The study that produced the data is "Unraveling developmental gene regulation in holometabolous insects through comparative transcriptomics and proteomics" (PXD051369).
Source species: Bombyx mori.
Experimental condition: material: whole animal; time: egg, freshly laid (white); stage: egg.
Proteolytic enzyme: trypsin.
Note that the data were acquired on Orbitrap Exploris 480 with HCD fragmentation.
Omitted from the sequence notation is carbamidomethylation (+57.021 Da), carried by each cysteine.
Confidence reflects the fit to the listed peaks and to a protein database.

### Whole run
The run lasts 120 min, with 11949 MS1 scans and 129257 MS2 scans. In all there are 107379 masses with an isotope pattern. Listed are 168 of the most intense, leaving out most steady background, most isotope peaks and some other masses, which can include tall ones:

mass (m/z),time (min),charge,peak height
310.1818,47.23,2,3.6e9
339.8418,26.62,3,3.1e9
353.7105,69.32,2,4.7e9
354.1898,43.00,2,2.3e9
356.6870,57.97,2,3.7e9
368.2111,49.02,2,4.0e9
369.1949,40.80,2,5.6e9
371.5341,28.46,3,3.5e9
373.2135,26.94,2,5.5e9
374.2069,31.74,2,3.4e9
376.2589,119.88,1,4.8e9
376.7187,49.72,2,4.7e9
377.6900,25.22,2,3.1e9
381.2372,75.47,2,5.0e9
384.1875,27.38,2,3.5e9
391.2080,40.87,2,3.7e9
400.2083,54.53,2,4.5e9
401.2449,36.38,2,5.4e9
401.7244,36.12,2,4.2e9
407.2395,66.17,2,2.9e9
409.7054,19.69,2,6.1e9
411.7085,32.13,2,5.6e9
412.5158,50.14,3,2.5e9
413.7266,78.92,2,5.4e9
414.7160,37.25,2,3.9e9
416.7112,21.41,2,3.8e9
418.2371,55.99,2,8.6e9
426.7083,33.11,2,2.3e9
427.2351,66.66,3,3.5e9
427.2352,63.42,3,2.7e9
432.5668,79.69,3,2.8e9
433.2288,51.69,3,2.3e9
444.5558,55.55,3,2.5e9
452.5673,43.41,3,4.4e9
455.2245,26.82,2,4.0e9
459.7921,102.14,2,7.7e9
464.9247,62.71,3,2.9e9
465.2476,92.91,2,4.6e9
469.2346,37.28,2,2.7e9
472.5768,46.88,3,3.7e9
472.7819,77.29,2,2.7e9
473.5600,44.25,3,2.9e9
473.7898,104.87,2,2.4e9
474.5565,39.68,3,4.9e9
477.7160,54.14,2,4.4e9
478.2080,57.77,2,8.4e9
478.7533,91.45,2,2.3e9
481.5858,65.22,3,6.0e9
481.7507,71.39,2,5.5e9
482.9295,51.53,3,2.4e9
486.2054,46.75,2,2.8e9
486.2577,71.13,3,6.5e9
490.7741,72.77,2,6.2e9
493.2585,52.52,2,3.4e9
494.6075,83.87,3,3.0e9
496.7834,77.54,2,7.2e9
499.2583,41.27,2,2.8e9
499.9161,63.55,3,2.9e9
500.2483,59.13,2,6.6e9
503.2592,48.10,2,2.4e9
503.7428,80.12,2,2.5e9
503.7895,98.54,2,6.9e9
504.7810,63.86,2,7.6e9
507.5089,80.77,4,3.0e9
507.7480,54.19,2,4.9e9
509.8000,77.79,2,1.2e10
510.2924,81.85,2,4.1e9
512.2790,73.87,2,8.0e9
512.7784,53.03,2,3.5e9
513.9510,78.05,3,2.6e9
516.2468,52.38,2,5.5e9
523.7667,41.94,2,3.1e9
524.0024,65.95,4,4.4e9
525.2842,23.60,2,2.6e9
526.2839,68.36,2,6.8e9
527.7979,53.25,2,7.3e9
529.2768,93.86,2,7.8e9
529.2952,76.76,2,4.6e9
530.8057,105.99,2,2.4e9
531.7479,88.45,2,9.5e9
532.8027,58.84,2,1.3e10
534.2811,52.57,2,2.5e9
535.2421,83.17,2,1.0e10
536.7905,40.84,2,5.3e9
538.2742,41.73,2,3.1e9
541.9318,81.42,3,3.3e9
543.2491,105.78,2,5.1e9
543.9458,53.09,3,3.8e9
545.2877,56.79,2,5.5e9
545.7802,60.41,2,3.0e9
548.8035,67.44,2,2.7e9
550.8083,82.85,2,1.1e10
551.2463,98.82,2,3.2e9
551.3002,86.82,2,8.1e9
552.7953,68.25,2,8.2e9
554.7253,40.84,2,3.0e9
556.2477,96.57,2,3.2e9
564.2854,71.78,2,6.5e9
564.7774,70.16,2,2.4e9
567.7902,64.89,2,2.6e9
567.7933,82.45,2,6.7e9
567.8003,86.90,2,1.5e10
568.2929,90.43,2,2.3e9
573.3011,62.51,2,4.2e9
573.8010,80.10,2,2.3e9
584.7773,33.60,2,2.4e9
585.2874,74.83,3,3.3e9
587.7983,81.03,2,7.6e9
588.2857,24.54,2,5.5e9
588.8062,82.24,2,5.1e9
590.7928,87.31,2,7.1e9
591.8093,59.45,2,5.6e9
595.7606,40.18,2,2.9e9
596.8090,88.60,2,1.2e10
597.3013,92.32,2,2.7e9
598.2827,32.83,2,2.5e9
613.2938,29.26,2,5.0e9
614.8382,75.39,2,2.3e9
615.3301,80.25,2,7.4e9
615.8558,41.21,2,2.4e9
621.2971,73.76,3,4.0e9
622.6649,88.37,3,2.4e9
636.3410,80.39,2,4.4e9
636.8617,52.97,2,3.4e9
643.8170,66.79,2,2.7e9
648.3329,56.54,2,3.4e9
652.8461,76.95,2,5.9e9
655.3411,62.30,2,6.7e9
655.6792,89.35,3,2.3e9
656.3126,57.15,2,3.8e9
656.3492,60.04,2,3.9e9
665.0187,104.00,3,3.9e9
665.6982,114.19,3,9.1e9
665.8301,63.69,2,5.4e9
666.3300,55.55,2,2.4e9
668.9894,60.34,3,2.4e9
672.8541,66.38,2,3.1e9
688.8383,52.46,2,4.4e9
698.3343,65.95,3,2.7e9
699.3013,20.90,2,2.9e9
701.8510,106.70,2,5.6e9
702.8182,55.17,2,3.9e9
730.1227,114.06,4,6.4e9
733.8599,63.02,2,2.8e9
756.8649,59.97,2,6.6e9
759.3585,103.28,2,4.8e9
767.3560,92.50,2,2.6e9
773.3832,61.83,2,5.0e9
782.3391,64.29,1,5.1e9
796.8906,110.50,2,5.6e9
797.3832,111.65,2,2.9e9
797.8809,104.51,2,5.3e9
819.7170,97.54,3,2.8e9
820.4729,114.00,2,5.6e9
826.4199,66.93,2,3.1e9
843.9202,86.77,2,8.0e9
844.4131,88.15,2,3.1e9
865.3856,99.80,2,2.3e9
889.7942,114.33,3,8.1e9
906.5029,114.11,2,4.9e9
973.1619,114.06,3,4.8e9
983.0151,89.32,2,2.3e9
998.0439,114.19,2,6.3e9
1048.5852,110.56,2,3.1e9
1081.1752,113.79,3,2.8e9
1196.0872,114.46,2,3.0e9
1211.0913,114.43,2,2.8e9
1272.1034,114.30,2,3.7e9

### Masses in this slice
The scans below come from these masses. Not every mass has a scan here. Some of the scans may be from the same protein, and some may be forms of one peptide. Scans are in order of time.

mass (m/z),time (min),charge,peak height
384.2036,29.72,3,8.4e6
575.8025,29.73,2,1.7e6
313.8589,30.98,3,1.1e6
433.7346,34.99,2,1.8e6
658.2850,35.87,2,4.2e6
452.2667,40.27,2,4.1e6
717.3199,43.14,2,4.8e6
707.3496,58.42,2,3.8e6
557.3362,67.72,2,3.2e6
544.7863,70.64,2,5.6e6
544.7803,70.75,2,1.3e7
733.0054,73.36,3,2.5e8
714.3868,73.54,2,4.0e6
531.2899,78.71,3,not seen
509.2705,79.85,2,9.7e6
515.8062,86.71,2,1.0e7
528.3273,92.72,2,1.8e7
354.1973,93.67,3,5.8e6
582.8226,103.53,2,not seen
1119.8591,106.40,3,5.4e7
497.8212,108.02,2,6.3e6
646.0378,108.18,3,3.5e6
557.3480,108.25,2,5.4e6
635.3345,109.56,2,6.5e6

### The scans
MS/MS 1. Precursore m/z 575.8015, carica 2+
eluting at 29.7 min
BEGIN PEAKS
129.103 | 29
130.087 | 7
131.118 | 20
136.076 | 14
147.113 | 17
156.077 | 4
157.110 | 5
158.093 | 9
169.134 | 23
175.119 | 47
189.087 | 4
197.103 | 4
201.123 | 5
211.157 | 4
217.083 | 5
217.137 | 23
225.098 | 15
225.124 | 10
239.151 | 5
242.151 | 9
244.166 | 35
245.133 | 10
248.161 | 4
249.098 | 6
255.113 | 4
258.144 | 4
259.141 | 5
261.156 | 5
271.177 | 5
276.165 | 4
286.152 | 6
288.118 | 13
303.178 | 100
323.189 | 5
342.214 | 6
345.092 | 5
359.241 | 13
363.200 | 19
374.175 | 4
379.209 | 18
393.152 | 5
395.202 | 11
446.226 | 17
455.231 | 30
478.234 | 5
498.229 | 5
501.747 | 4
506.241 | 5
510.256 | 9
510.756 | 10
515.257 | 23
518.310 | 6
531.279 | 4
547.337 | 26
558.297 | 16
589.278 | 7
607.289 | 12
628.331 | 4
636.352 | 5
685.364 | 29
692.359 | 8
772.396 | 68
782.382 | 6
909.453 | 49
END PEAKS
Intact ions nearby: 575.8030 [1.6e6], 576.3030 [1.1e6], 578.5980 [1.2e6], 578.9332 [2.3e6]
Ranked matches: {"IQHSGLPDQR": "99%"}
Protein: SUMO-activating enzyme subunit (A0A8R1WL23)
Annotation: 175.12 -> y1 +R; 303.18 -> y2 +Q; 515.26 -> y4 +PD; 685.36 -> y6 +GL; 772.40 -> y7 +S; 909.45 -> y8 +H; 455.23 -> y8(2+); 242.15 -> b2 +IQ; 379.21 -> b3 +H; 636.35 -> b6 +SGL; 157.11 -> y1-H2O; 158.09 -> y1-NH3; 286.15 -> y2-NH3; 498.23 -> y4-NH3; 446.23 -> y8-H2O(2+); 510.26 -> y9-H2O(2+); 225.12 -> b2-NH3; 506.24 -> b5-NH3; 197.10 -> int(HS-CO); 225.10 -> int(HS); 258.14 -> int(SGL); 395.20 -> int(HSGL); 510.76 -> y9-H2O(2+) isotope

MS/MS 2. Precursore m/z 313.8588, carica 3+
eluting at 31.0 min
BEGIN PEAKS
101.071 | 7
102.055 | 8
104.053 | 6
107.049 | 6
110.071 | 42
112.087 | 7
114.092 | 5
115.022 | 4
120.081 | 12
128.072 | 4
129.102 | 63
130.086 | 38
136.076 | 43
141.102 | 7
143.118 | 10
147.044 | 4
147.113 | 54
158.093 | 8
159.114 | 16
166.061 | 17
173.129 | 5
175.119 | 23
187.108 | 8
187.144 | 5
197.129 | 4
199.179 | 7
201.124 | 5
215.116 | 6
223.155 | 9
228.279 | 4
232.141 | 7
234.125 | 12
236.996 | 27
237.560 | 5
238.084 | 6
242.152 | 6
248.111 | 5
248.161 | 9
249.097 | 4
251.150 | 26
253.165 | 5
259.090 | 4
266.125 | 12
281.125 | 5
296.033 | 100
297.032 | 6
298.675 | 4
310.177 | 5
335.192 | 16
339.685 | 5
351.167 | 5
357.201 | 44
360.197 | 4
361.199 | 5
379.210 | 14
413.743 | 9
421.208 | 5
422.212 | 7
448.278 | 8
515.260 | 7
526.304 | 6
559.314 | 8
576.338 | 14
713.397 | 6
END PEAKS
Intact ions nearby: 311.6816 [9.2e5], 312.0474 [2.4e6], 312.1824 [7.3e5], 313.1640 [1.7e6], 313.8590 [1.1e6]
Ranked matches: {"ILHQISTK": "99%"}
Protein: Sphingomyelin phosphodiesterase 4 (A0A8R2LZT7)
Annotation: 147.11 -> y1 +K; 248.16 -> y2 +T; 335.19 -> y3 +S; 448.28 -> y4 +I; 576.34 -> y5 +Q; 713.40 -> y6 +H; 357.20 -> y6(2+); 413.74 -> y7(2+) +L; 129.10 -> y1-H2O; 130.09 -> y1-NH3; 559.31 -> y5-NH3; 199.18 -> a2; 379.21 -> int(LHQ); 101.07 -> imm(Q); 110.07 -> imm(H)

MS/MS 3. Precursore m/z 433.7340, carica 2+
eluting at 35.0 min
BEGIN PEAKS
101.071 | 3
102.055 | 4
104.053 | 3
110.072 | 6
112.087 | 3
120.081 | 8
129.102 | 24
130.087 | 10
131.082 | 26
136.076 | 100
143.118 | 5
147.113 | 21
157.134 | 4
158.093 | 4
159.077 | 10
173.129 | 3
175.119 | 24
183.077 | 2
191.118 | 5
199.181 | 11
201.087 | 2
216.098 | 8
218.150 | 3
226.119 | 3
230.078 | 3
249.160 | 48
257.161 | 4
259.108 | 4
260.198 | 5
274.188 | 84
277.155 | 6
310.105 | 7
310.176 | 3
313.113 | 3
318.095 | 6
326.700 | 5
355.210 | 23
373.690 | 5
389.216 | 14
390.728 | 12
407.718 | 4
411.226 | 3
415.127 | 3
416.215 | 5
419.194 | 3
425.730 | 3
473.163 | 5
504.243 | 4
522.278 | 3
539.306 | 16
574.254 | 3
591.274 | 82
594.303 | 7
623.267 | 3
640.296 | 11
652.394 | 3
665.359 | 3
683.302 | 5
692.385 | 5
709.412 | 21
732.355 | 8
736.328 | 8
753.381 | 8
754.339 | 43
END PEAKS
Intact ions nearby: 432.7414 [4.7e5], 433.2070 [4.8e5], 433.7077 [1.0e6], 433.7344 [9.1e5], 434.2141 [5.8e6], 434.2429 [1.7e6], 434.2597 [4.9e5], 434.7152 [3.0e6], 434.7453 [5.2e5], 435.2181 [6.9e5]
Ranked matches: {"IINDTYK": "85%", "something else": "15%"}
Protein: RZZ complex subunit KNTC1/ROD C-terminal domain-containing protein (A0A8R1WNZ9)
Annotation: 147.11 -> y1 +K; 310.18 -> y2 +Y; 411.23 -> y3 +T; 640.30 -> y5 +ND; 753.38 -> y6 +I; 129.10 -> y1-H2O; 130.09 -> y1-NH3; 623.27 -> y5-NH3; 199.18 -> a2; 136.08 -> imm(Y)

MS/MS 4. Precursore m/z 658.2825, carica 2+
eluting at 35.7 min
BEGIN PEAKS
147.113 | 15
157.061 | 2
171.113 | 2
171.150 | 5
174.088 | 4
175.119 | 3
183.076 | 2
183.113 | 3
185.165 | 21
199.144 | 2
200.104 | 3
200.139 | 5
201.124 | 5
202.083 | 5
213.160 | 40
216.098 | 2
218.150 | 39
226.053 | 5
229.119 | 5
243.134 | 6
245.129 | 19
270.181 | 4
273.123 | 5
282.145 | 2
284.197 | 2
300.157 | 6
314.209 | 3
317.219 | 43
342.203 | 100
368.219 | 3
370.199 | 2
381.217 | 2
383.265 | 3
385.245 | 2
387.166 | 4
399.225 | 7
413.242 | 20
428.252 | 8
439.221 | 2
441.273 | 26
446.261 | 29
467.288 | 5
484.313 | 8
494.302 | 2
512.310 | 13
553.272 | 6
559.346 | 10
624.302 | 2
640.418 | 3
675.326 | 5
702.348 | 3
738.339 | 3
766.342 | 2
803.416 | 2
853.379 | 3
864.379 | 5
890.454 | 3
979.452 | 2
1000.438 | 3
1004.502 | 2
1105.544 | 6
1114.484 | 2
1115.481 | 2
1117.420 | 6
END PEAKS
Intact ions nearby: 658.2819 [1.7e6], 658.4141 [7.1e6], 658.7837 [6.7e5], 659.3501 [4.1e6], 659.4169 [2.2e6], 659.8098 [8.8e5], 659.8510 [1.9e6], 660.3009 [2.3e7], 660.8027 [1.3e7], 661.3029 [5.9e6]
Ranked matches: {"NSNFDNANYEK": "90%"}
Protein: RZZ complex subunit KNTC1/ROD C-terminal domain-containing protein (A0A8R1WNZ9)
Annotation: 147.11 -> y1 +K; 439.22 -> y3 +YE; 553.27 -> y4 +N; 624.30 -> y5 +A; 738.34 -> y6 +N; 853.38 -> y7 +D; 1000.44 -> y8 +F; 1114.48 -> y9 +N; 202.08 -> b2 +NS; 174.09 -> a2; 1115.48 -> y9 isotope

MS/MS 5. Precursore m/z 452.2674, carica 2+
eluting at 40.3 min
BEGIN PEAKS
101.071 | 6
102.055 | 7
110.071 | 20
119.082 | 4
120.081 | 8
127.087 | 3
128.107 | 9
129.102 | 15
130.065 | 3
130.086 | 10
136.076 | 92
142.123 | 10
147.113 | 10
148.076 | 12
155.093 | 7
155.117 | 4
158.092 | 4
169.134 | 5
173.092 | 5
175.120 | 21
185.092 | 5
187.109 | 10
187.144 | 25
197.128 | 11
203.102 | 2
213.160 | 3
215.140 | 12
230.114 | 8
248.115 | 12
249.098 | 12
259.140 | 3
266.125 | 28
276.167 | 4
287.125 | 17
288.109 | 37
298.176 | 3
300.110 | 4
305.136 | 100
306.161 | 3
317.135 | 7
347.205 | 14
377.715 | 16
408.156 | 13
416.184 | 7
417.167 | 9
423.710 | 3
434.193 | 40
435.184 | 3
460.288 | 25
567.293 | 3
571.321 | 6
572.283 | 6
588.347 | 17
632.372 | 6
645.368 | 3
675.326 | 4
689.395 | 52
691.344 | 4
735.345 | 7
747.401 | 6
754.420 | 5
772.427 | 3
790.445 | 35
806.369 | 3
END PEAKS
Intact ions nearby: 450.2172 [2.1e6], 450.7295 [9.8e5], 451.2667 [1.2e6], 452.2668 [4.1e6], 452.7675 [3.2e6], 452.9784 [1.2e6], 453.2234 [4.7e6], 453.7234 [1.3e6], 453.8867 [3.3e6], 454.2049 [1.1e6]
Ranked matches: {"ITTQLATR": "99%"}
Protein: RZZ complex subunit KNTC1/ROD C-terminal domain-containing protein (A0A8R1WNZ9)
Annotation: 175.12 -> y1 +R; 276.17 -> y2 +T; 347.21 -> y3 +A; 460.29 -> y4 +L; 588.35 -> y5 +Q; 689.40 -> y6 +T; 790.45 -> y7 +T; 215.14 -> b2 +IT; 158.09 -> y1-NH3; 259.14 -> y2-NH3; 571.32 -> y5-NH3; 772.43 -> y7-H2O; 197.13 -> b2-H2O; 298.18 -> b3-H2O; 187.14 -> a2; 101.07 -> imm(Q)

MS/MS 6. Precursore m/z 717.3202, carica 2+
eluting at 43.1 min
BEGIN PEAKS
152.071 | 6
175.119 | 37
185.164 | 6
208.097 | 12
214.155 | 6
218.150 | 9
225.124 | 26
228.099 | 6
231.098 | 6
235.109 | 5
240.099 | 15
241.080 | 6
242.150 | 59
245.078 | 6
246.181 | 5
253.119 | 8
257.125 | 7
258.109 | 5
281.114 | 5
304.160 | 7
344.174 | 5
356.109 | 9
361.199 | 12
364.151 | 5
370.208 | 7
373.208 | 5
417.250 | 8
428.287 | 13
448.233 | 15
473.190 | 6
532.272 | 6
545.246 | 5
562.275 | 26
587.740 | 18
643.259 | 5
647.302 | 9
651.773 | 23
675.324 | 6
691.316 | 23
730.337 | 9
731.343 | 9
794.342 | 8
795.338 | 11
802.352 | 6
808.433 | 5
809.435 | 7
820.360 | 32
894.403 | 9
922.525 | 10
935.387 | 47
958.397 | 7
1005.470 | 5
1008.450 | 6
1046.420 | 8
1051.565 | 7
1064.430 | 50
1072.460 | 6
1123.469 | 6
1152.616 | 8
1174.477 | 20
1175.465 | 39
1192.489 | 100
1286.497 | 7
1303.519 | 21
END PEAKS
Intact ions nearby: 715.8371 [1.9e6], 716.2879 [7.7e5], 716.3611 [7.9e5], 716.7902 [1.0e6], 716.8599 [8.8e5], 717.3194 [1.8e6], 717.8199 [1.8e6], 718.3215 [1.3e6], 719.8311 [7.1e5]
Ranked matches: {"LQQEDEENSWR": "99%"}
Protein: SUMO-activating enzyme subunit (A0A8R1WL23)
Annotation: 175.12 -> y1 +R; 361.20 -> y2 +W; 448.23 -> y3 +S; 562.28 -> y4 +N; 691.32 -> y5 +E; 820.36 -> y6 +E; 935.39 -> y7 +D; 1064.43 -> y8 +E; 1192.49 -> y9 +Q; 242.15 -> b2 +LQ; 370.21 -> b3 +Q; 344.17 -> y2-NH3; 545.25 -> y4-NH3; 802.35 -> y6-H2O; 1046.42 -> y8-H2O; 1174.48 -> y9-H2O; 1175.47 -> y9-NH3; 587.74 -> y9-H2O(2+); 1303.52 -> y10-NH3; 651.77 -> y10-H2O(2+); 225.12 -> b2-NH3; 214.16 -> a2; 240.10 -> int(QE-H2O); 245.08 -> int(ED); 257.13 -> int(QQ); 258.11 -> int(QE)
Probable co-eluting peptide: GSTDNYM(ox)DDIER, charge 2, m/z 716.29; its peaks: 304.16 -> y2; 417.25 -> y3; 532.27 -> y4; 647.30 -> y5; 794.34 -> y6

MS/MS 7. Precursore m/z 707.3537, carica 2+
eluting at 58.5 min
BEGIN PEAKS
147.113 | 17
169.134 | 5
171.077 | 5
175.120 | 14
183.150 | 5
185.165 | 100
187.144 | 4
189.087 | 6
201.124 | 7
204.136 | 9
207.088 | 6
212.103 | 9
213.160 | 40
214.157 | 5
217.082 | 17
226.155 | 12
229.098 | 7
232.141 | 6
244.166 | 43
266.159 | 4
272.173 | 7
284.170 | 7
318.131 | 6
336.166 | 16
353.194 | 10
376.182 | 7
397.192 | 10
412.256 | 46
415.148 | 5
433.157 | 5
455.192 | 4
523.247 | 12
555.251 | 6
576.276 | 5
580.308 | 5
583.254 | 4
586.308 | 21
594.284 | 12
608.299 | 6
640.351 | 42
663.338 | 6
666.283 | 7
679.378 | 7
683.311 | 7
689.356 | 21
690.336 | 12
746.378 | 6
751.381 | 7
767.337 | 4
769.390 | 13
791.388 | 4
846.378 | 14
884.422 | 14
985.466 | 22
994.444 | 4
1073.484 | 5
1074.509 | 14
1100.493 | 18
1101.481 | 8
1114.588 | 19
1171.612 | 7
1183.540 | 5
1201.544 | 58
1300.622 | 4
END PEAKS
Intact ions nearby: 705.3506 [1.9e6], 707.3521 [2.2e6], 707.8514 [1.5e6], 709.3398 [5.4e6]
Ranked matches: {"LVTDTDEPMPAPK": "99%"}
Protein: SUMO-activating enzyme subunit (A0A8R1WL23)
Annotation: 147.11 -> y1 +K; 244.17 -> y2 +P; 412.26 -> y4 +PA; 640.35 -> y6 +PM; 769.39 -> y7 +E; 884.42 -> y8 +D; 985.47 -> y9 +T; 1100.49 -> y10 +D; 1201.54 -> y11 +T; 1300.62 -> y12 +V; 213.16 -> b2 +LV; 226.16 -> y2-H2O; 751.38 -> y7-H2O; 1183.54 -> y11-H2O; 185.17 -> a2; 189.09 -> int(TD-CO); 201.12 -> int(VT); 217.08 -> int(TD); 318.13 -> int(TDT); 397.19 -> int(PMPA); 433.16 -> int(TDTD)

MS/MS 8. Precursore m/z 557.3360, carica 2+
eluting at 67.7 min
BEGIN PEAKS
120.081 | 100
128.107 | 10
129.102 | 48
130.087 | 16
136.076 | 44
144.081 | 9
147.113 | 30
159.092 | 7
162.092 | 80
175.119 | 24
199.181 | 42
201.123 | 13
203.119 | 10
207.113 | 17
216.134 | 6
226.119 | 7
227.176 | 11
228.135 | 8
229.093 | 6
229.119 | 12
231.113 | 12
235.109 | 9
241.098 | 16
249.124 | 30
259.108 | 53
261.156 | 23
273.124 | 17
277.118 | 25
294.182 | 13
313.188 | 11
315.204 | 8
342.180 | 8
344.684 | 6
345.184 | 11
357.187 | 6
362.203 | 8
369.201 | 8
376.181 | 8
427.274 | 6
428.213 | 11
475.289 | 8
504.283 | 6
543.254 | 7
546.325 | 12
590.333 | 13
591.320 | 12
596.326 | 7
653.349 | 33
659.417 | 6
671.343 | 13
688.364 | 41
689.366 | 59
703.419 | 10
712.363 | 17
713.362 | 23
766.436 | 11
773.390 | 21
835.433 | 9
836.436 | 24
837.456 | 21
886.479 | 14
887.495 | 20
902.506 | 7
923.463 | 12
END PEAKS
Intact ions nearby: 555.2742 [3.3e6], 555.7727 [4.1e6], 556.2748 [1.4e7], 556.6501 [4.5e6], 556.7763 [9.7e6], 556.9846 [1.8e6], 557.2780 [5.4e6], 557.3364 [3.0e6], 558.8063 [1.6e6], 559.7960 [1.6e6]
Ranked matches: {"LINNLALNTK": "90%"}
Protein: RZZ complex subunit KNTC1/ROD C-terminal domain-containing protein (A0A8R1WNZ9)
Annotation: 147.11 -> y1 +K; 362.20 -> y3 +NT; 475.29 -> y4 +L; 546.33 -> y5 +A; 887.50 -> y8 +NNL; 227.18 -> b2 +LI; 129.10 -> y1-H2O; 130.09 -> y1-NH3; 199.18 -> a2

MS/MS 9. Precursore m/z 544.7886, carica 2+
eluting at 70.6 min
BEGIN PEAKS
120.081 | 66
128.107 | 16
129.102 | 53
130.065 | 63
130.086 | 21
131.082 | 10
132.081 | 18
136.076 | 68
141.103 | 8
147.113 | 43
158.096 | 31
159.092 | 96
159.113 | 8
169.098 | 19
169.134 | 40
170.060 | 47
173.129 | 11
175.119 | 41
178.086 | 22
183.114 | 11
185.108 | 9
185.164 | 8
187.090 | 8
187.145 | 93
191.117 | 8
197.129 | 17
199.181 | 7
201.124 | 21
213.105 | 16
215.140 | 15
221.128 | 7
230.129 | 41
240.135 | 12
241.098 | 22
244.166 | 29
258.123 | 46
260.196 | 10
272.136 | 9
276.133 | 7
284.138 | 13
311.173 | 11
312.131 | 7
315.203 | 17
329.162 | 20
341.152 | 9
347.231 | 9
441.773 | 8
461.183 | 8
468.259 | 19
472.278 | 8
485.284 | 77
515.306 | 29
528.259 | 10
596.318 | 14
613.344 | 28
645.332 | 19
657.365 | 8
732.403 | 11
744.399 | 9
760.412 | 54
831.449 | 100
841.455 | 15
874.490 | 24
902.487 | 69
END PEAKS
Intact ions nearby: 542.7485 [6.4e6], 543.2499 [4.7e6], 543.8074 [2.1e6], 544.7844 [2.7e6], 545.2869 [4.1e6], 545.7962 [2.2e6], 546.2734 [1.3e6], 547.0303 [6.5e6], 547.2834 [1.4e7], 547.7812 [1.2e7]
Ranked matches: {"WAAFQPVNR": "90%"}
Protein: RZZ complex subunit KNTC1/ROD C-terminal domain-containing protein (A0A8R1WNZ9)
Annotation: 175.12 -> y1 +R; 485.28 -> y4 +PVN; 613.34 -> y5 +Q; 760.41 -> y6 +F; 831.45 -> y7 +A; 902.49 -> y8 +A; 258.12 -> b2 +WA; 329.16 -> b3 +A; 272.14 -> y2-NH3; 468.26 -> y4-NH3; 596.32 -> y5-NH3; 230.13 -> a2; 169.13 -> int(PV-CO); 197.13 -> int(PV); 276.13 -> int(FQ); 311.17 -> int(PVN); 120.08 -> imm(F); 159.09 -> imm(W)

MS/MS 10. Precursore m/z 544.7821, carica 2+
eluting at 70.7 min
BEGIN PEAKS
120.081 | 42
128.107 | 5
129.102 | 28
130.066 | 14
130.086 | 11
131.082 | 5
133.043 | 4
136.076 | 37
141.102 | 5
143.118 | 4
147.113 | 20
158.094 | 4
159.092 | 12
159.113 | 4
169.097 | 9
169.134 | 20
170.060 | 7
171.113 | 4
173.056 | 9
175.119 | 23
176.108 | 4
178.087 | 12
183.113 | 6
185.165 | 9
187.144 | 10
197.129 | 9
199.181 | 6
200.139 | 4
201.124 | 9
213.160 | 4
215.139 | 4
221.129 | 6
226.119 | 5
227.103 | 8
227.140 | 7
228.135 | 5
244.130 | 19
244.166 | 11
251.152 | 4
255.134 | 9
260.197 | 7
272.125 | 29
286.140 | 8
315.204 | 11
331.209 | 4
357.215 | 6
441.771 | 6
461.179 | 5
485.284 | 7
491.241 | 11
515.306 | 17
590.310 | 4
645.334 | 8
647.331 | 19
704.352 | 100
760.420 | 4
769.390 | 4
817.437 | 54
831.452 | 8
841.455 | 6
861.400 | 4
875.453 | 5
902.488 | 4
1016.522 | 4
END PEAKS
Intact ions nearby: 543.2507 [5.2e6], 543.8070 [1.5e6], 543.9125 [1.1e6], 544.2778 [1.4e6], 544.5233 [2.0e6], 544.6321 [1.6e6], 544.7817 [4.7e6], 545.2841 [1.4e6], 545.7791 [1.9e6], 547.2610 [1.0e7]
The same precursor as scan 9 and at about the same time. Recurring here: scan 9's y1, y4, y6, y7 and y8.
Ranked matches: {"WAAFQPVNR": "90%"}
Protein: RZZ complex subunit KNTC1/ROD C-terminal domain-containing protein (A0A8R1WNZ9)
Annotation: 175.12 -> y1 +R; 485.28 -> y4 +PVN; 760.42 -> y6 +FQ; 831.45 -> y7 +A; 902.49 -> y8 +A; 158.09 -> y1-NH3; 120.08 -> imm(F); 159.09 -> imm(W)

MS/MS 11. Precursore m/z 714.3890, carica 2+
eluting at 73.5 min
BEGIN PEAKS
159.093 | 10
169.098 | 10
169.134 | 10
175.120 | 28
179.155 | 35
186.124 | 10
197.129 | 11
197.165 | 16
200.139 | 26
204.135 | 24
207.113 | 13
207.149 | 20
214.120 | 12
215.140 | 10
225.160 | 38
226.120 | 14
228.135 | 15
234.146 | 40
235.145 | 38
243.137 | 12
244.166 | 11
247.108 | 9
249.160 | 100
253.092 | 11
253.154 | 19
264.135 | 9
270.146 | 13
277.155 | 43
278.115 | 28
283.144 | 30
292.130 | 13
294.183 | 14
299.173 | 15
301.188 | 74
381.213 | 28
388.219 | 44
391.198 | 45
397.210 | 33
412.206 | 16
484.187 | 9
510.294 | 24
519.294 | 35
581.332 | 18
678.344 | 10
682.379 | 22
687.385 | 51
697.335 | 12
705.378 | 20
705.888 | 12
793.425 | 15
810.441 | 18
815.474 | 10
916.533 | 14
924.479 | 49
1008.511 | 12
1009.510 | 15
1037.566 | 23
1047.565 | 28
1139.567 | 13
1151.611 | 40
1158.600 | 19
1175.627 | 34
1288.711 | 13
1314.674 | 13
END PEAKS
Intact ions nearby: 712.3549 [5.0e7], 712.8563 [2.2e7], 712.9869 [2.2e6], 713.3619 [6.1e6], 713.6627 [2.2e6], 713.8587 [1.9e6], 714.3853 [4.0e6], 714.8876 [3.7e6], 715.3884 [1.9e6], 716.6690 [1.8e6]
Ranked matches: {"IYNLNQTALYSK": "90%"}
Protein: RZZ complex subunit KNTC1/ROD C-terminal domain-containing protein (A0A8R1WNZ9)
Annotation: 234.15 -> y2 +SK; 397.21 -> y3 +Y; 510.29 -> y4 +L; 581.33 -> y5 +A; 682.38 -> y6 +T; 810.44 -> y7 +Q; 924.48 -> y8 +N; 1037.57 -> y9 +L; 1151.61 -> y10 +N; 1314.67 -> y11 +Y; 277.16 -> b2 +IY; 391.20 -> b3 +N; 249.16 -> a2; 705.38 -> prec-H2O(2+)

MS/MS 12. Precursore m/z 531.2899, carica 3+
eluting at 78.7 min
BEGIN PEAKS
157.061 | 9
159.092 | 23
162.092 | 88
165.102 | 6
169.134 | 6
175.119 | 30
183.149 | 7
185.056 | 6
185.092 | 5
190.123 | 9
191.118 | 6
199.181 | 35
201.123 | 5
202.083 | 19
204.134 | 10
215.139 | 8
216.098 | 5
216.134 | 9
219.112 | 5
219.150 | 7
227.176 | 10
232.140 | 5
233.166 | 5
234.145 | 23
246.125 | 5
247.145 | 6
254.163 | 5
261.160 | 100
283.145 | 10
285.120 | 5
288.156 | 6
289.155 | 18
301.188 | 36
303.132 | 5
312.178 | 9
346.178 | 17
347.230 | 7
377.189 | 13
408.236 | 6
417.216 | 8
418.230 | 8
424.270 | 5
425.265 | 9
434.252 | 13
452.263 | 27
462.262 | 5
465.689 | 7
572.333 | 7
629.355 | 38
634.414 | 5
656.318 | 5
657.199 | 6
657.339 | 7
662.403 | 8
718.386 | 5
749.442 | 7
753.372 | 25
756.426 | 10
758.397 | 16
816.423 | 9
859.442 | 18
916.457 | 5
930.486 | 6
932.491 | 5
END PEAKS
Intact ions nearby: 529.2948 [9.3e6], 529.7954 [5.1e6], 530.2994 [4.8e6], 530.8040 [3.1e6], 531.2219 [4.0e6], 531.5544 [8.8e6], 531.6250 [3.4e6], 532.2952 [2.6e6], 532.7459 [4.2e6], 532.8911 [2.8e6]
Ranked matches: {"RPPTPLSWENLPGK": "80%", "something else": "20%"}
Protein: SUMO-activating enzyme subunit (A0A8R1WL23), if the peptide is right
Annotation: 204.13 -> y2 +GK; 301.19 -> y3 +P; 930.49 -> y8; 718.39 -> y13(2+); 254.16 -> b2 +RP; 452.26 -> b4 +PT; 662.40 -> b6 +PL; 749.44 -> b7 +S; 434.25 -> b4-H2O; 424.27 -> a4; 159.09 -> imm(W)

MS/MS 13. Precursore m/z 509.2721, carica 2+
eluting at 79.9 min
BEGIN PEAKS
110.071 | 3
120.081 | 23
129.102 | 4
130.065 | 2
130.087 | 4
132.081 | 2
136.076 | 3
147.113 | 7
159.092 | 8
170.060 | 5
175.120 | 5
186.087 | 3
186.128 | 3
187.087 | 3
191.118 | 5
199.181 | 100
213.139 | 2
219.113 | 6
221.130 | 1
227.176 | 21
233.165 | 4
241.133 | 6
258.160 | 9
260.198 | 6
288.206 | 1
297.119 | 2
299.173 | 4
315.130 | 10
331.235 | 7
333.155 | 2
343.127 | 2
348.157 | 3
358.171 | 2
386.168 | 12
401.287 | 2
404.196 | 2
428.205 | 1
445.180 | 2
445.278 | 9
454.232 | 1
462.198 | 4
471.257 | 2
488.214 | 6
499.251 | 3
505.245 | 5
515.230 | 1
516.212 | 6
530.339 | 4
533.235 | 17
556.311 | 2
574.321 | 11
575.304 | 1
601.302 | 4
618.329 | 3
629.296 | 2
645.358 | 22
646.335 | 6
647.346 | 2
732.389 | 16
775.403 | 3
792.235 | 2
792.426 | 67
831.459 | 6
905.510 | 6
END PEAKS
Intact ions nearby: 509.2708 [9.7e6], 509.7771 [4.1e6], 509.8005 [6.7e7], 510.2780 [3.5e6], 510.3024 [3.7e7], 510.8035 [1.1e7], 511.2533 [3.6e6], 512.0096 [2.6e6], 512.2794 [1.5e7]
Ranked matches: {"WVSDELLR": "99%"}
Protein: RZZ complex subunit KNTC1/ROD C-terminal domain-containing protein (A0A8R1WNZ9)
Annotation: 175.12 -> y1 +R; 288.21 -> y2 +L; 401.29 -> y3 +L; 530.34 -> y4 +E; 645.36 -> y5 +D; 732.39 -> y6 +S; 831.46 -> y7 +V; 488.21 -> b4; 258.16 -> a2; 159.09 -> imm(W)
Probable co-eluting peptide: LIFAENAIK, charge 2, m/z 509.80; its peaks: 147.11 -> y1; 227.18 -> b2; 260.20 -> y2; 331.24 -> y3; 445.28 -> y4; 574.32 -> b5; 792.43 -> y7; 905.51 -> y8

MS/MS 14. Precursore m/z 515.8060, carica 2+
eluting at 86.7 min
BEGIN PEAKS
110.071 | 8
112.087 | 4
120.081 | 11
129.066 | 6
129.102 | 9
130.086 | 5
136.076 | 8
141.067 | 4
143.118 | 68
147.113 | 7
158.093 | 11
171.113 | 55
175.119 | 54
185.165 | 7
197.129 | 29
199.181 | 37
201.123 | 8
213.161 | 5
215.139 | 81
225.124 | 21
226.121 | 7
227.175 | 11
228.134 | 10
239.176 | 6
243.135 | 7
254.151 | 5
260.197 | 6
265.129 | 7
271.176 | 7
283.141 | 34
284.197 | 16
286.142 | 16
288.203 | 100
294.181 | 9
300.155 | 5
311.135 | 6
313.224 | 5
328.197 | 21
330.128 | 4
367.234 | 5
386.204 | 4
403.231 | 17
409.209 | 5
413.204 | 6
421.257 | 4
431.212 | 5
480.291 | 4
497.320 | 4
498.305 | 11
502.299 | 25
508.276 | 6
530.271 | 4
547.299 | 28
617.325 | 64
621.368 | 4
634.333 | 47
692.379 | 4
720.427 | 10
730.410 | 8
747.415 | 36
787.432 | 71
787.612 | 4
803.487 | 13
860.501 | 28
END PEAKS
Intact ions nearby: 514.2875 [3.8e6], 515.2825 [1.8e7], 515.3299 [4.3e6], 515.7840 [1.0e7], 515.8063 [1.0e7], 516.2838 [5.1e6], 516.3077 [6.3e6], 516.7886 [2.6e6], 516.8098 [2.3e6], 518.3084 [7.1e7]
Ranked matches: {"AVLLSPFQR": "95%"}
Protein: RZZ complex subunit KNTC1/ROD C-terminal domain-containing protein (A0A8R1WNZ9)
Annotation: 175.12 -> y1 +R; 547.30 -> y4 +PFQ; 634.33 -> y5 +S; 747.42 -> y6 +L; 860.50 -> y7 +L; 480.29 -> y8(2+) +V; 171.11 -> b2 +AV; 284.20 -> b3 +L; 158.09 -> y1-NH3; 530.27 -> y4-NH3; 143.12 -> a2; 112.09 -> imm(R-NH3); 120.08 -> imm(F)
Probable co-eluting peptide: ELGLDVDLR, charge 2, m/z 515.28; its peaks: 243.14 -> b2; 288.20 -> y2; 300.16 -> b3; 403.23 -> y3; 502.30 -> y4; 617.33 -> y5; 730.41 -> y6; 787.43 -> y7

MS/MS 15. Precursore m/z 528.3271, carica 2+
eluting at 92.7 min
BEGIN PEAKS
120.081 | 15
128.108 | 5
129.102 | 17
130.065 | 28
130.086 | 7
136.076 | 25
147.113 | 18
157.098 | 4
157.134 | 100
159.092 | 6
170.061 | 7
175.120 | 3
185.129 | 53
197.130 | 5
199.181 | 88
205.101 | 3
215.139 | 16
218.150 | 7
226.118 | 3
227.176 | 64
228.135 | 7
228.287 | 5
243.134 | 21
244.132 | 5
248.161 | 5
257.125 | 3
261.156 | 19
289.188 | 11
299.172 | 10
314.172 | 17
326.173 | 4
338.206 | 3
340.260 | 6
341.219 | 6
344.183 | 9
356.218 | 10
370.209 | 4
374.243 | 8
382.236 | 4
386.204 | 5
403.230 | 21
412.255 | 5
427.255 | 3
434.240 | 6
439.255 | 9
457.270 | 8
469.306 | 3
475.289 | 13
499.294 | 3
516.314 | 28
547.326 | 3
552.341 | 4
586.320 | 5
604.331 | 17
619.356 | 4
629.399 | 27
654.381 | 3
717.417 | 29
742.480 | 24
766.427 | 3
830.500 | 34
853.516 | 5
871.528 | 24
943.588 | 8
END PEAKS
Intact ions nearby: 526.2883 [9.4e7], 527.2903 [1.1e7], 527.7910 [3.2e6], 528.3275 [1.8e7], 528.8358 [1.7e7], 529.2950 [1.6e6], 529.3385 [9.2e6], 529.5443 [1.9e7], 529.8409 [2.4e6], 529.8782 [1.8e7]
Ranked matches: {"ALELLLNAAK": "99%"}
Protein: RZZ complex subunit KNTC1/ROD C-terminal domain-containing protein (A0A8R1WNZ9)
Annotation: 147.11 -> y1 +K; 218.15 -> y2 +A; 289.19 -> y3 +A; 403.23 -> y4 +N; 516.31 -> y5 +L; 629.40 -> y6 +L; 742.48 -> y7 +L; 871.53 -> y8 +E; 185.13 -> b2 +AL; 314.17 -> b3 +E; 427.26 -> b4 +L; 129.10 -> y1-H2O; 130.09 -> y1-NH3; 386.20 -> y4-NH3; 853.52 -> y8-H2O; 157.13 -> a2; 257.13 -> int(NAA); 299.17 -> int(LNA); 338.21 -> int(LEL-H2O); 340.26 -> int(LLL); 341.22 -> int(LLN); 356.22 -> int(LEL); 370.21 -> int(LNAA); 412.26 -> int(LLNA); 469.31 -> int(LELL)

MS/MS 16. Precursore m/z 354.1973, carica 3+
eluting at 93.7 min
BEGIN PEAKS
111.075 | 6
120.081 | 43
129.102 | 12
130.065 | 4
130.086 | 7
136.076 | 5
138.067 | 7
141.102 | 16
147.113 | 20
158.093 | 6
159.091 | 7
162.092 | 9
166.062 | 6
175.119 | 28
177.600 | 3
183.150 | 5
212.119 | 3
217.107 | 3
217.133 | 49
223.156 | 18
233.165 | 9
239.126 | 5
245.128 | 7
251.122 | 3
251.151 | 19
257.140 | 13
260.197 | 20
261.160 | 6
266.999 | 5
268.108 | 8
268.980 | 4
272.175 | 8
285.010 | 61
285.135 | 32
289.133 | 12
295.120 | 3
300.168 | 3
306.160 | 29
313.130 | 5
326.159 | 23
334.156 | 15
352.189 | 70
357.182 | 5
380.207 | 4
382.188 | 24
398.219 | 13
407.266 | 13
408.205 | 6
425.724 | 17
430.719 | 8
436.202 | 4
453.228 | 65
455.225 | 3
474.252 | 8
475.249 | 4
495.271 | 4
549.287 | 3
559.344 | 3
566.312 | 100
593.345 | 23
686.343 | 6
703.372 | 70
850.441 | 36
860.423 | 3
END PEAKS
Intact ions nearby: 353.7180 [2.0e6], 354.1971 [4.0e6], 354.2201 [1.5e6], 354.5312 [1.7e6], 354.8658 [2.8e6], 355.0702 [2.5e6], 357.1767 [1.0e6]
Ranked matches: {"LPFHLFMR": "99%"}
Protein: RZZ complex subunit KNTC1/ROD C-terminal domain-containing protein (A0A8R1WNZ9)
Annotation: 175.12 -> y1 +R; 306.16 -> y2 +M; 453.23 -> y3 +F; 566.31 -> y4 +L; 703.37 -> y5 +H; 352.19 -> y5(2+); 850.44 -> y6 +F; 425.72 -> y6(2+); 474.25 -> y7(2+) +P; 495.27 -> b4; 158.09 -> y1-NH3; 289.13 -> y2-NH3; 436.20 -> y3-NH3; 549.29 -> y4-NH3; 686.34 -> y5-NH3; 183.15 -> a2; 217.13 -> int(PF-CO); 223.16 -> int(HL-CO); 233.17 -> int(LF-CO); 245.13 -> int(PF); 251.15 -> int(HL); 257.14 -> int(FH-CO); 261.16 -> int(LF); 285.14 -> int(FH); 382.19 -> int(PFH); 398.22 -> int(FHL); 120.08 -> imm(F)

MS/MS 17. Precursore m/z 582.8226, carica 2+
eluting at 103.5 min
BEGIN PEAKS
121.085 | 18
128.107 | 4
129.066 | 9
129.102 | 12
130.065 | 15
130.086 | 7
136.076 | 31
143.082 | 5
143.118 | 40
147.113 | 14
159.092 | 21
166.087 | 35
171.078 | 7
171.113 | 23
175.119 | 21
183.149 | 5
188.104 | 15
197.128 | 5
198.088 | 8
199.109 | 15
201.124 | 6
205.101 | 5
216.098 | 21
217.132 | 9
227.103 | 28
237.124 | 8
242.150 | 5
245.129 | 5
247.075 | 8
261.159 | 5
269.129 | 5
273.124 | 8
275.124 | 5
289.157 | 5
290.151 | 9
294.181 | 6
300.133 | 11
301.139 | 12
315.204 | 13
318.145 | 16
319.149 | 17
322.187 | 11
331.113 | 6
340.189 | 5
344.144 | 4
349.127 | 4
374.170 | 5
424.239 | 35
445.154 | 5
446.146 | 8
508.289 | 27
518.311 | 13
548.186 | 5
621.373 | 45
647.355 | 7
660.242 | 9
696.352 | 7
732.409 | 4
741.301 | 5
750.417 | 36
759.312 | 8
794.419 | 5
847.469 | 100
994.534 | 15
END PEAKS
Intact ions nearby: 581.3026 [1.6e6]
Ranked matches: {"GIFPEIGYIR": "99%"}
Protein: RZZ complex subunit KNTC1/ROD C-terminal domain-containing protein (A0A8R1WNZ9)
Annotation: 175.12 -> y1 +R; 508.29 -> y4 +GYI; 621.37 -> y5 +I; 750.42 -> y6 +E; 847.47 -> y7 +P; 424.24 -> y7(2+); 994.53 -> y8 +F; 171.11 -> b2 +GI; 732.41 -> y6-H2O; 143.12 -> a2; 199.11 -> int(PE-CO); 217.13 -> int(FP-CO); 227.10 -> int(PE); 245.13 -> int(FP); 261.16 -> int(IF); 340.19 -> int(PEI); 374.17 -> int(FPE); 136.08 -> imm(Y)

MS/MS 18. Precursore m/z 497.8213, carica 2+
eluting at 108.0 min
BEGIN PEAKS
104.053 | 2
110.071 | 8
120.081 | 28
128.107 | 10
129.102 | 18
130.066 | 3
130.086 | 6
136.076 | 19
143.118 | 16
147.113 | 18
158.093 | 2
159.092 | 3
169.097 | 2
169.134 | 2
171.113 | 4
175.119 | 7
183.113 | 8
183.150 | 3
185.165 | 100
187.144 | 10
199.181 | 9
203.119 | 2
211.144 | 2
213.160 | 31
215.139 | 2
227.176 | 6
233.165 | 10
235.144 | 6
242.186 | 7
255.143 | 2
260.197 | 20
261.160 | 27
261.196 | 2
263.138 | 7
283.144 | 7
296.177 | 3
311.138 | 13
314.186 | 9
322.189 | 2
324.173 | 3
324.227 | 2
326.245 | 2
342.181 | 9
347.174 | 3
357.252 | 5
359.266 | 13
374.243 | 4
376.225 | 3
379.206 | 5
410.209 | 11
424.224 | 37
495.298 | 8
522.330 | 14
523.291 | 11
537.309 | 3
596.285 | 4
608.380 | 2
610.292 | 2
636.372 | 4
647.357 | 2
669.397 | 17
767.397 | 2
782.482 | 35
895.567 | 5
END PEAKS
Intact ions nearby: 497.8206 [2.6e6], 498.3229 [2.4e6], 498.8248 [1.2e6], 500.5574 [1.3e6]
Ranked matches: {"VILFYVLK": "99%"}
Protein: RZZ complex subunit KNTC1/ROD C-terminal domain-containing protein (A0A8R1WNZ9)
Annotation: 147.11 -> y1 +K; 260.20 -> y2 +L; 359.27 -> y3 +V; 522.33 -> y4 +Y; 669.40 -> y5 +F; 782.48 -> y6 +L; 895.57 -> y7 +I; 213.16 -> b2 +VI; 326.25 -> b3 +L; 636.37 -> b5 +FY; 129.10 -> y1-H2O; 130.09 -> y1-NH3; 242.19 -> y2-H2O; 185.17 -> a2; 608.38 -> a5; 199.18 -> int(IL-CO); 227.18 -> int(IL); 233.17 -> int(LF-CO); 235.14 -> int(YV-CO); 261.16 -> int(LF); 263.14 -> int(YV); 283.14 -> int(FY-CO); 311.14 -> int(FY); 374.24 -> int(ILF); 376.23 -> int(YVL); 410.21 -> int(FYV); 424.22 -> int(LFY); 523.29 -> int(LFYV); 537.31 -> int(ILFY); 120.08 -> imm(F); 136.08 -> imm(Y)

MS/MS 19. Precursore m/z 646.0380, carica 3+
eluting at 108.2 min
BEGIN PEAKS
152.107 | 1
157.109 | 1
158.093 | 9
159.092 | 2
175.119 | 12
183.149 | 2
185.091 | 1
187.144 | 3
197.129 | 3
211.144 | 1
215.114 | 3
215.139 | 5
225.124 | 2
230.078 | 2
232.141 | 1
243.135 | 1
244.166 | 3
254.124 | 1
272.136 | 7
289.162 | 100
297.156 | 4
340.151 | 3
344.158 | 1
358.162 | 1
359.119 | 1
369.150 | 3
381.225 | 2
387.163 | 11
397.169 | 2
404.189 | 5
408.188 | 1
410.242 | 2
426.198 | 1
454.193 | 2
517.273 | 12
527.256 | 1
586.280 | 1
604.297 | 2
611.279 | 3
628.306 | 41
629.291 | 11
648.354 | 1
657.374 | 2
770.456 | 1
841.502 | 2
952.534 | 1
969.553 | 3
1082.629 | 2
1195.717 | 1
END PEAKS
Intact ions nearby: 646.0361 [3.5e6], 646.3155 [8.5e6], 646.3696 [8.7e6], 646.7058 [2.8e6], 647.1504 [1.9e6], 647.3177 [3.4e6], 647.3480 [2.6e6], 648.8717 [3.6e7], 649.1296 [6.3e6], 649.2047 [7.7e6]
Ranked matches: {"LTTEPAQLIQALYLHPK": "90%"}
Protein: RZZ complex subunit KNTC1/ROD C-terminal domain-containing protein (A0A8R1WNZ9)
Annotation: 244.17 -> y2 +PK; 381.23 -> y3 +H; 657.37 -> y5 +YL; 770.46 -> y6 +L; 841.50 -> y7 +A; 969.55 -> y8 +Q; 1082.63 -> y9 +I; 1195.72 -> y10 +L; 215.14 -> b2 +LT; 952.53 -> y8-NH3; 197.13 -> b2-H2O; 187.14 -> a2

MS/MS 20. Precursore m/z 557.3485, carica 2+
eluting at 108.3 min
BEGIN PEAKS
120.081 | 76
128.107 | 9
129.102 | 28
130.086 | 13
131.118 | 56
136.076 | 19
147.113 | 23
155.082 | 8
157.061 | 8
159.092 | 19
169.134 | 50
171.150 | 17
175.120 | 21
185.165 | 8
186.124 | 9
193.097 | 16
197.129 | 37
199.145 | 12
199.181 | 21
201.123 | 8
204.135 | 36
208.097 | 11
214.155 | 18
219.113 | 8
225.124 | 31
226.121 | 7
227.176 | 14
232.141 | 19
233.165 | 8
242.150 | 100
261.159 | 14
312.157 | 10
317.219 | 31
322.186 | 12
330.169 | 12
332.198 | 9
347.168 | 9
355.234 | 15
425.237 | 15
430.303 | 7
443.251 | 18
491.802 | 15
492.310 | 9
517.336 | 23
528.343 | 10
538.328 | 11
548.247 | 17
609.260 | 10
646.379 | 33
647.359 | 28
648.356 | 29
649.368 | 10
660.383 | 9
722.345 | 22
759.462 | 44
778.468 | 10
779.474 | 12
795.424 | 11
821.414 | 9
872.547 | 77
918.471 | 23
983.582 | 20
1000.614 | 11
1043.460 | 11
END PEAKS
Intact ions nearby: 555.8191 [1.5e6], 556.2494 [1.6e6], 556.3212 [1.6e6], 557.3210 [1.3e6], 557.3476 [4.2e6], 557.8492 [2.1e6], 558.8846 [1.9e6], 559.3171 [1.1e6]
Ranked matches: {"IQLLESLLGK": "99%"}
Protein: RZZ complex subunit KNTC1/ROD C-terminal domain-containing protein (A0A8R1WNZ9)
Annotation: 147.11 -> y1 +K; 204.14 -> y2 +G; 317.22 -> y3 +L; 430.30 -> y4 +L; 517.34 -> y5 +S; 646.38 -> y6 +E; 759.46 -> y7 +L; 872.55 -> y8 +L; 1000.61 -> y9 +Q; 242.15 -> b2 +IQ; 355.23 -> b3 +L; 129.10 -> y1-H2O; 130.09 -> y1-NH3; 186.12 -> y2-H2O; 983.58 -> y9-NH3; 491.80 -> y9-H2O(2+); 225.12 -> b2-NH3; 779.47 -> b7-H2O; 214.16 -> a2; 312.16 -> int(LES-H2O); 330.17 -> int(LES); 443.25 -> int(LLES)

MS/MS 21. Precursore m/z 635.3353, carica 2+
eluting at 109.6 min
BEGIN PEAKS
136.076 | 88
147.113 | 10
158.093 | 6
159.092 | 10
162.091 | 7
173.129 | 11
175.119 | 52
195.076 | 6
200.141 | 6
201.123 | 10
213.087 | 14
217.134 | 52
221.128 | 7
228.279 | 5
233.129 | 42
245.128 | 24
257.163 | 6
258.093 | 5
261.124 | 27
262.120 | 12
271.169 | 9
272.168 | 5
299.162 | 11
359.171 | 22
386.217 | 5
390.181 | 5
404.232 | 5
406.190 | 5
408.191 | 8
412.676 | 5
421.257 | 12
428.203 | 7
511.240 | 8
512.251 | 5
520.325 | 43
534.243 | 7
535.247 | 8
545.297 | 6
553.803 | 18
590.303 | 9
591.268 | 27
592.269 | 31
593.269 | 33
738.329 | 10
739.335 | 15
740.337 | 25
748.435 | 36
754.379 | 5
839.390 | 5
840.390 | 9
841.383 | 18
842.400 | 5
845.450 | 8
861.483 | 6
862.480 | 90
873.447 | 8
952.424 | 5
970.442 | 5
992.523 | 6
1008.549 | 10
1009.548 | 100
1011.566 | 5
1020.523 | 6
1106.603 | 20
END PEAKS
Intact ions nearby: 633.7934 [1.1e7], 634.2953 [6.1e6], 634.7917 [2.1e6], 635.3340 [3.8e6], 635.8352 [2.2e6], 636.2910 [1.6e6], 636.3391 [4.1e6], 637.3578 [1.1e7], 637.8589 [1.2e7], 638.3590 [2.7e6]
Ranked matches: {"YPFNIDVFVR": "99%"}
Protein: RZZ complex subunit KNTC1/ROD C-terminal domain-containing protein (A0A8R1WNZ9)
Annotation: 175.12 -> y1 +R; 421.26 -> y3 +FV; 520.33 -> y4 +V; 748.44 -> y6 +ID; 862.48 -> y7 +N; 1009.55 -> y8 +F; 1106.60 -> y9 +P; 553.80 -> y9(2+); 261.12 -> b2 +YP; 408.19 -> b3 +F; 158.09 -> y1-NH3; 257.16 -> y2-NH3; 404.23 -> y3-NH3; 845.45 -> y7-NH3; 992.52 -> y8-NH3; 390.18 -> b3-H2O; 233.13 -> a2; 217.13 -> int(PF-CO); 245.13 -> int(PF); 262.12 -> int(FN); 359.17 -> int(PFN); 136.08 -> imm(Y)

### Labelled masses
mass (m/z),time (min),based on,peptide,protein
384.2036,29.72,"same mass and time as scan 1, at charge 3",IQHSGLPDQR,SUMO-activating enzyme subunit (A0A8R1WL23)
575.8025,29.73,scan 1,IQHSGLPDQR,SUMO-activating enzyme subunit (A0A8R1WL23)
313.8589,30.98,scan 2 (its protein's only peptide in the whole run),ILHQISTK,Sphingomyelin phosphodiesterase 4 (A0A8R2LZT7) (rests on one peptide)
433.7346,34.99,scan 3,IINDTYK,RZZ complex subunit KNTC1/ROD C-terminal domain-containing protein (A0A8R1WNZ9)
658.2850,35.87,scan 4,NSNFDNANYEK,RZZ complex subunit KNTC1/ROD C-terminal domain-containing protein (A0A8R1WNZ9)
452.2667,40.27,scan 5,ITTQLATR,RZZ complex subunit KNTC1/ROD C-terminal domain-containing protein (A0A8R1WNZ9)
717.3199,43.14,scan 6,LQQEDEENSWR,SUMO-activating enzyme subunit (A0A8R1WL23)
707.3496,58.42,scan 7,LVTDTDEPMPAPK,SUMO-activating enzyme subunit (A0A8R1WL23)
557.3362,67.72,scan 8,LINNLALNTK,RZZ complex subunit KNTC1/ROD C-terminal domain-containing protein (A0A8R1WNZ9)
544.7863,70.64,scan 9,WAAFQPVNR,RZZ complex subunit KNTC1/ROD C-terminal domain-containing protein (A0A8R1WNZ9)
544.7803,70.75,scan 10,WAAFQPVNR,RZZ complex subunit KNTC1/ROD C-terminal domain-containing protein (A0A8R1WNZ9)
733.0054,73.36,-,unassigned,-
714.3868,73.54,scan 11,IYNLNQTALYSK,RZZ complex subunit KNTC1/ROD C-terminal domain-containing protein (A0A8R1WNZ9)
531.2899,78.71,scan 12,RPPTPLSWENLPGK (uncertain),"SUMO-activating enzyme subunit (A0A8R1WL23), if the peptide is right"
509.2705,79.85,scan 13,WVSDELLR,RZZ complex subunit KNTC1/ROD C-terminal domain-containing protein (A0A8R1WNZ9)
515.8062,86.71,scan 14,AVLLSPFQR,RZZ complex subunit KNTC1/ROD C-terminal domain-containing protein (A0A8R1WNZ9)
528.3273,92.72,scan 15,ALELLLNAAK,RZZ complex subunit KNTC1/ROD C-terminal domain-containing protein (A0A8R1WNZ9)
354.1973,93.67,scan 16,LPFHLFMR,RZZ complex subunit KNTC1/ROD C-terminal domain-containing protein (A0A8R1WNZ9)
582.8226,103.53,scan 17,GIFPEIGYIR,RZZ complex subunit KNTC1/ROD C-terminal domain-containing protein (A0A8R1WNZ9)
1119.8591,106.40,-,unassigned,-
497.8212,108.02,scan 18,VILFYVLK,RZZ complex subunit KNTC1/ROD C-terminal domain-containing protein (A0A8R1WNZ9)
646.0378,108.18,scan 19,LTTEPAQLIQALYLHPK,RZZ complex subunit KNTC1/ROD C-terminal domain-containing protein (A0A8R1WNZ9)
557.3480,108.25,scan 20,IQLLESLLGK,RZZ complex subunit KNTC1/ROD C-terminal domain-containing protein (A0A8R1WNZ9)
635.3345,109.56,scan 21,YPFNIDVFVR,RZZ complex subunit KNTC1/ROD C-terminal domain-containing protein (A0A8R1WNZ9)

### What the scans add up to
- Scans 1, 6 and 7: 3 peptides of SUMO-activating enzyme subunit (A0A8R1WL23). These scans cover residues 296-305 and 525-548 of its 608 residues. Scan 12 may belong here too.
- Scans 3, 4, 5, 8, 9, 10, 11, 13, 14, 15, 16, 17, 18, 19, 20 and 21: 15 peptides of RZZ complex subunit KNTC1/ROD C-terminal domain-containing protein (A0A8R1WNZ9). These scans cover residues 95-101, 349-360, 458-467, 804-814, 1128-1135, 1289-1306, 1430-1438, 1461-1485, 1515-1524, 1531-1540, 1636-1645, 1653-1660 and 1705-1713 of its 1817 residues.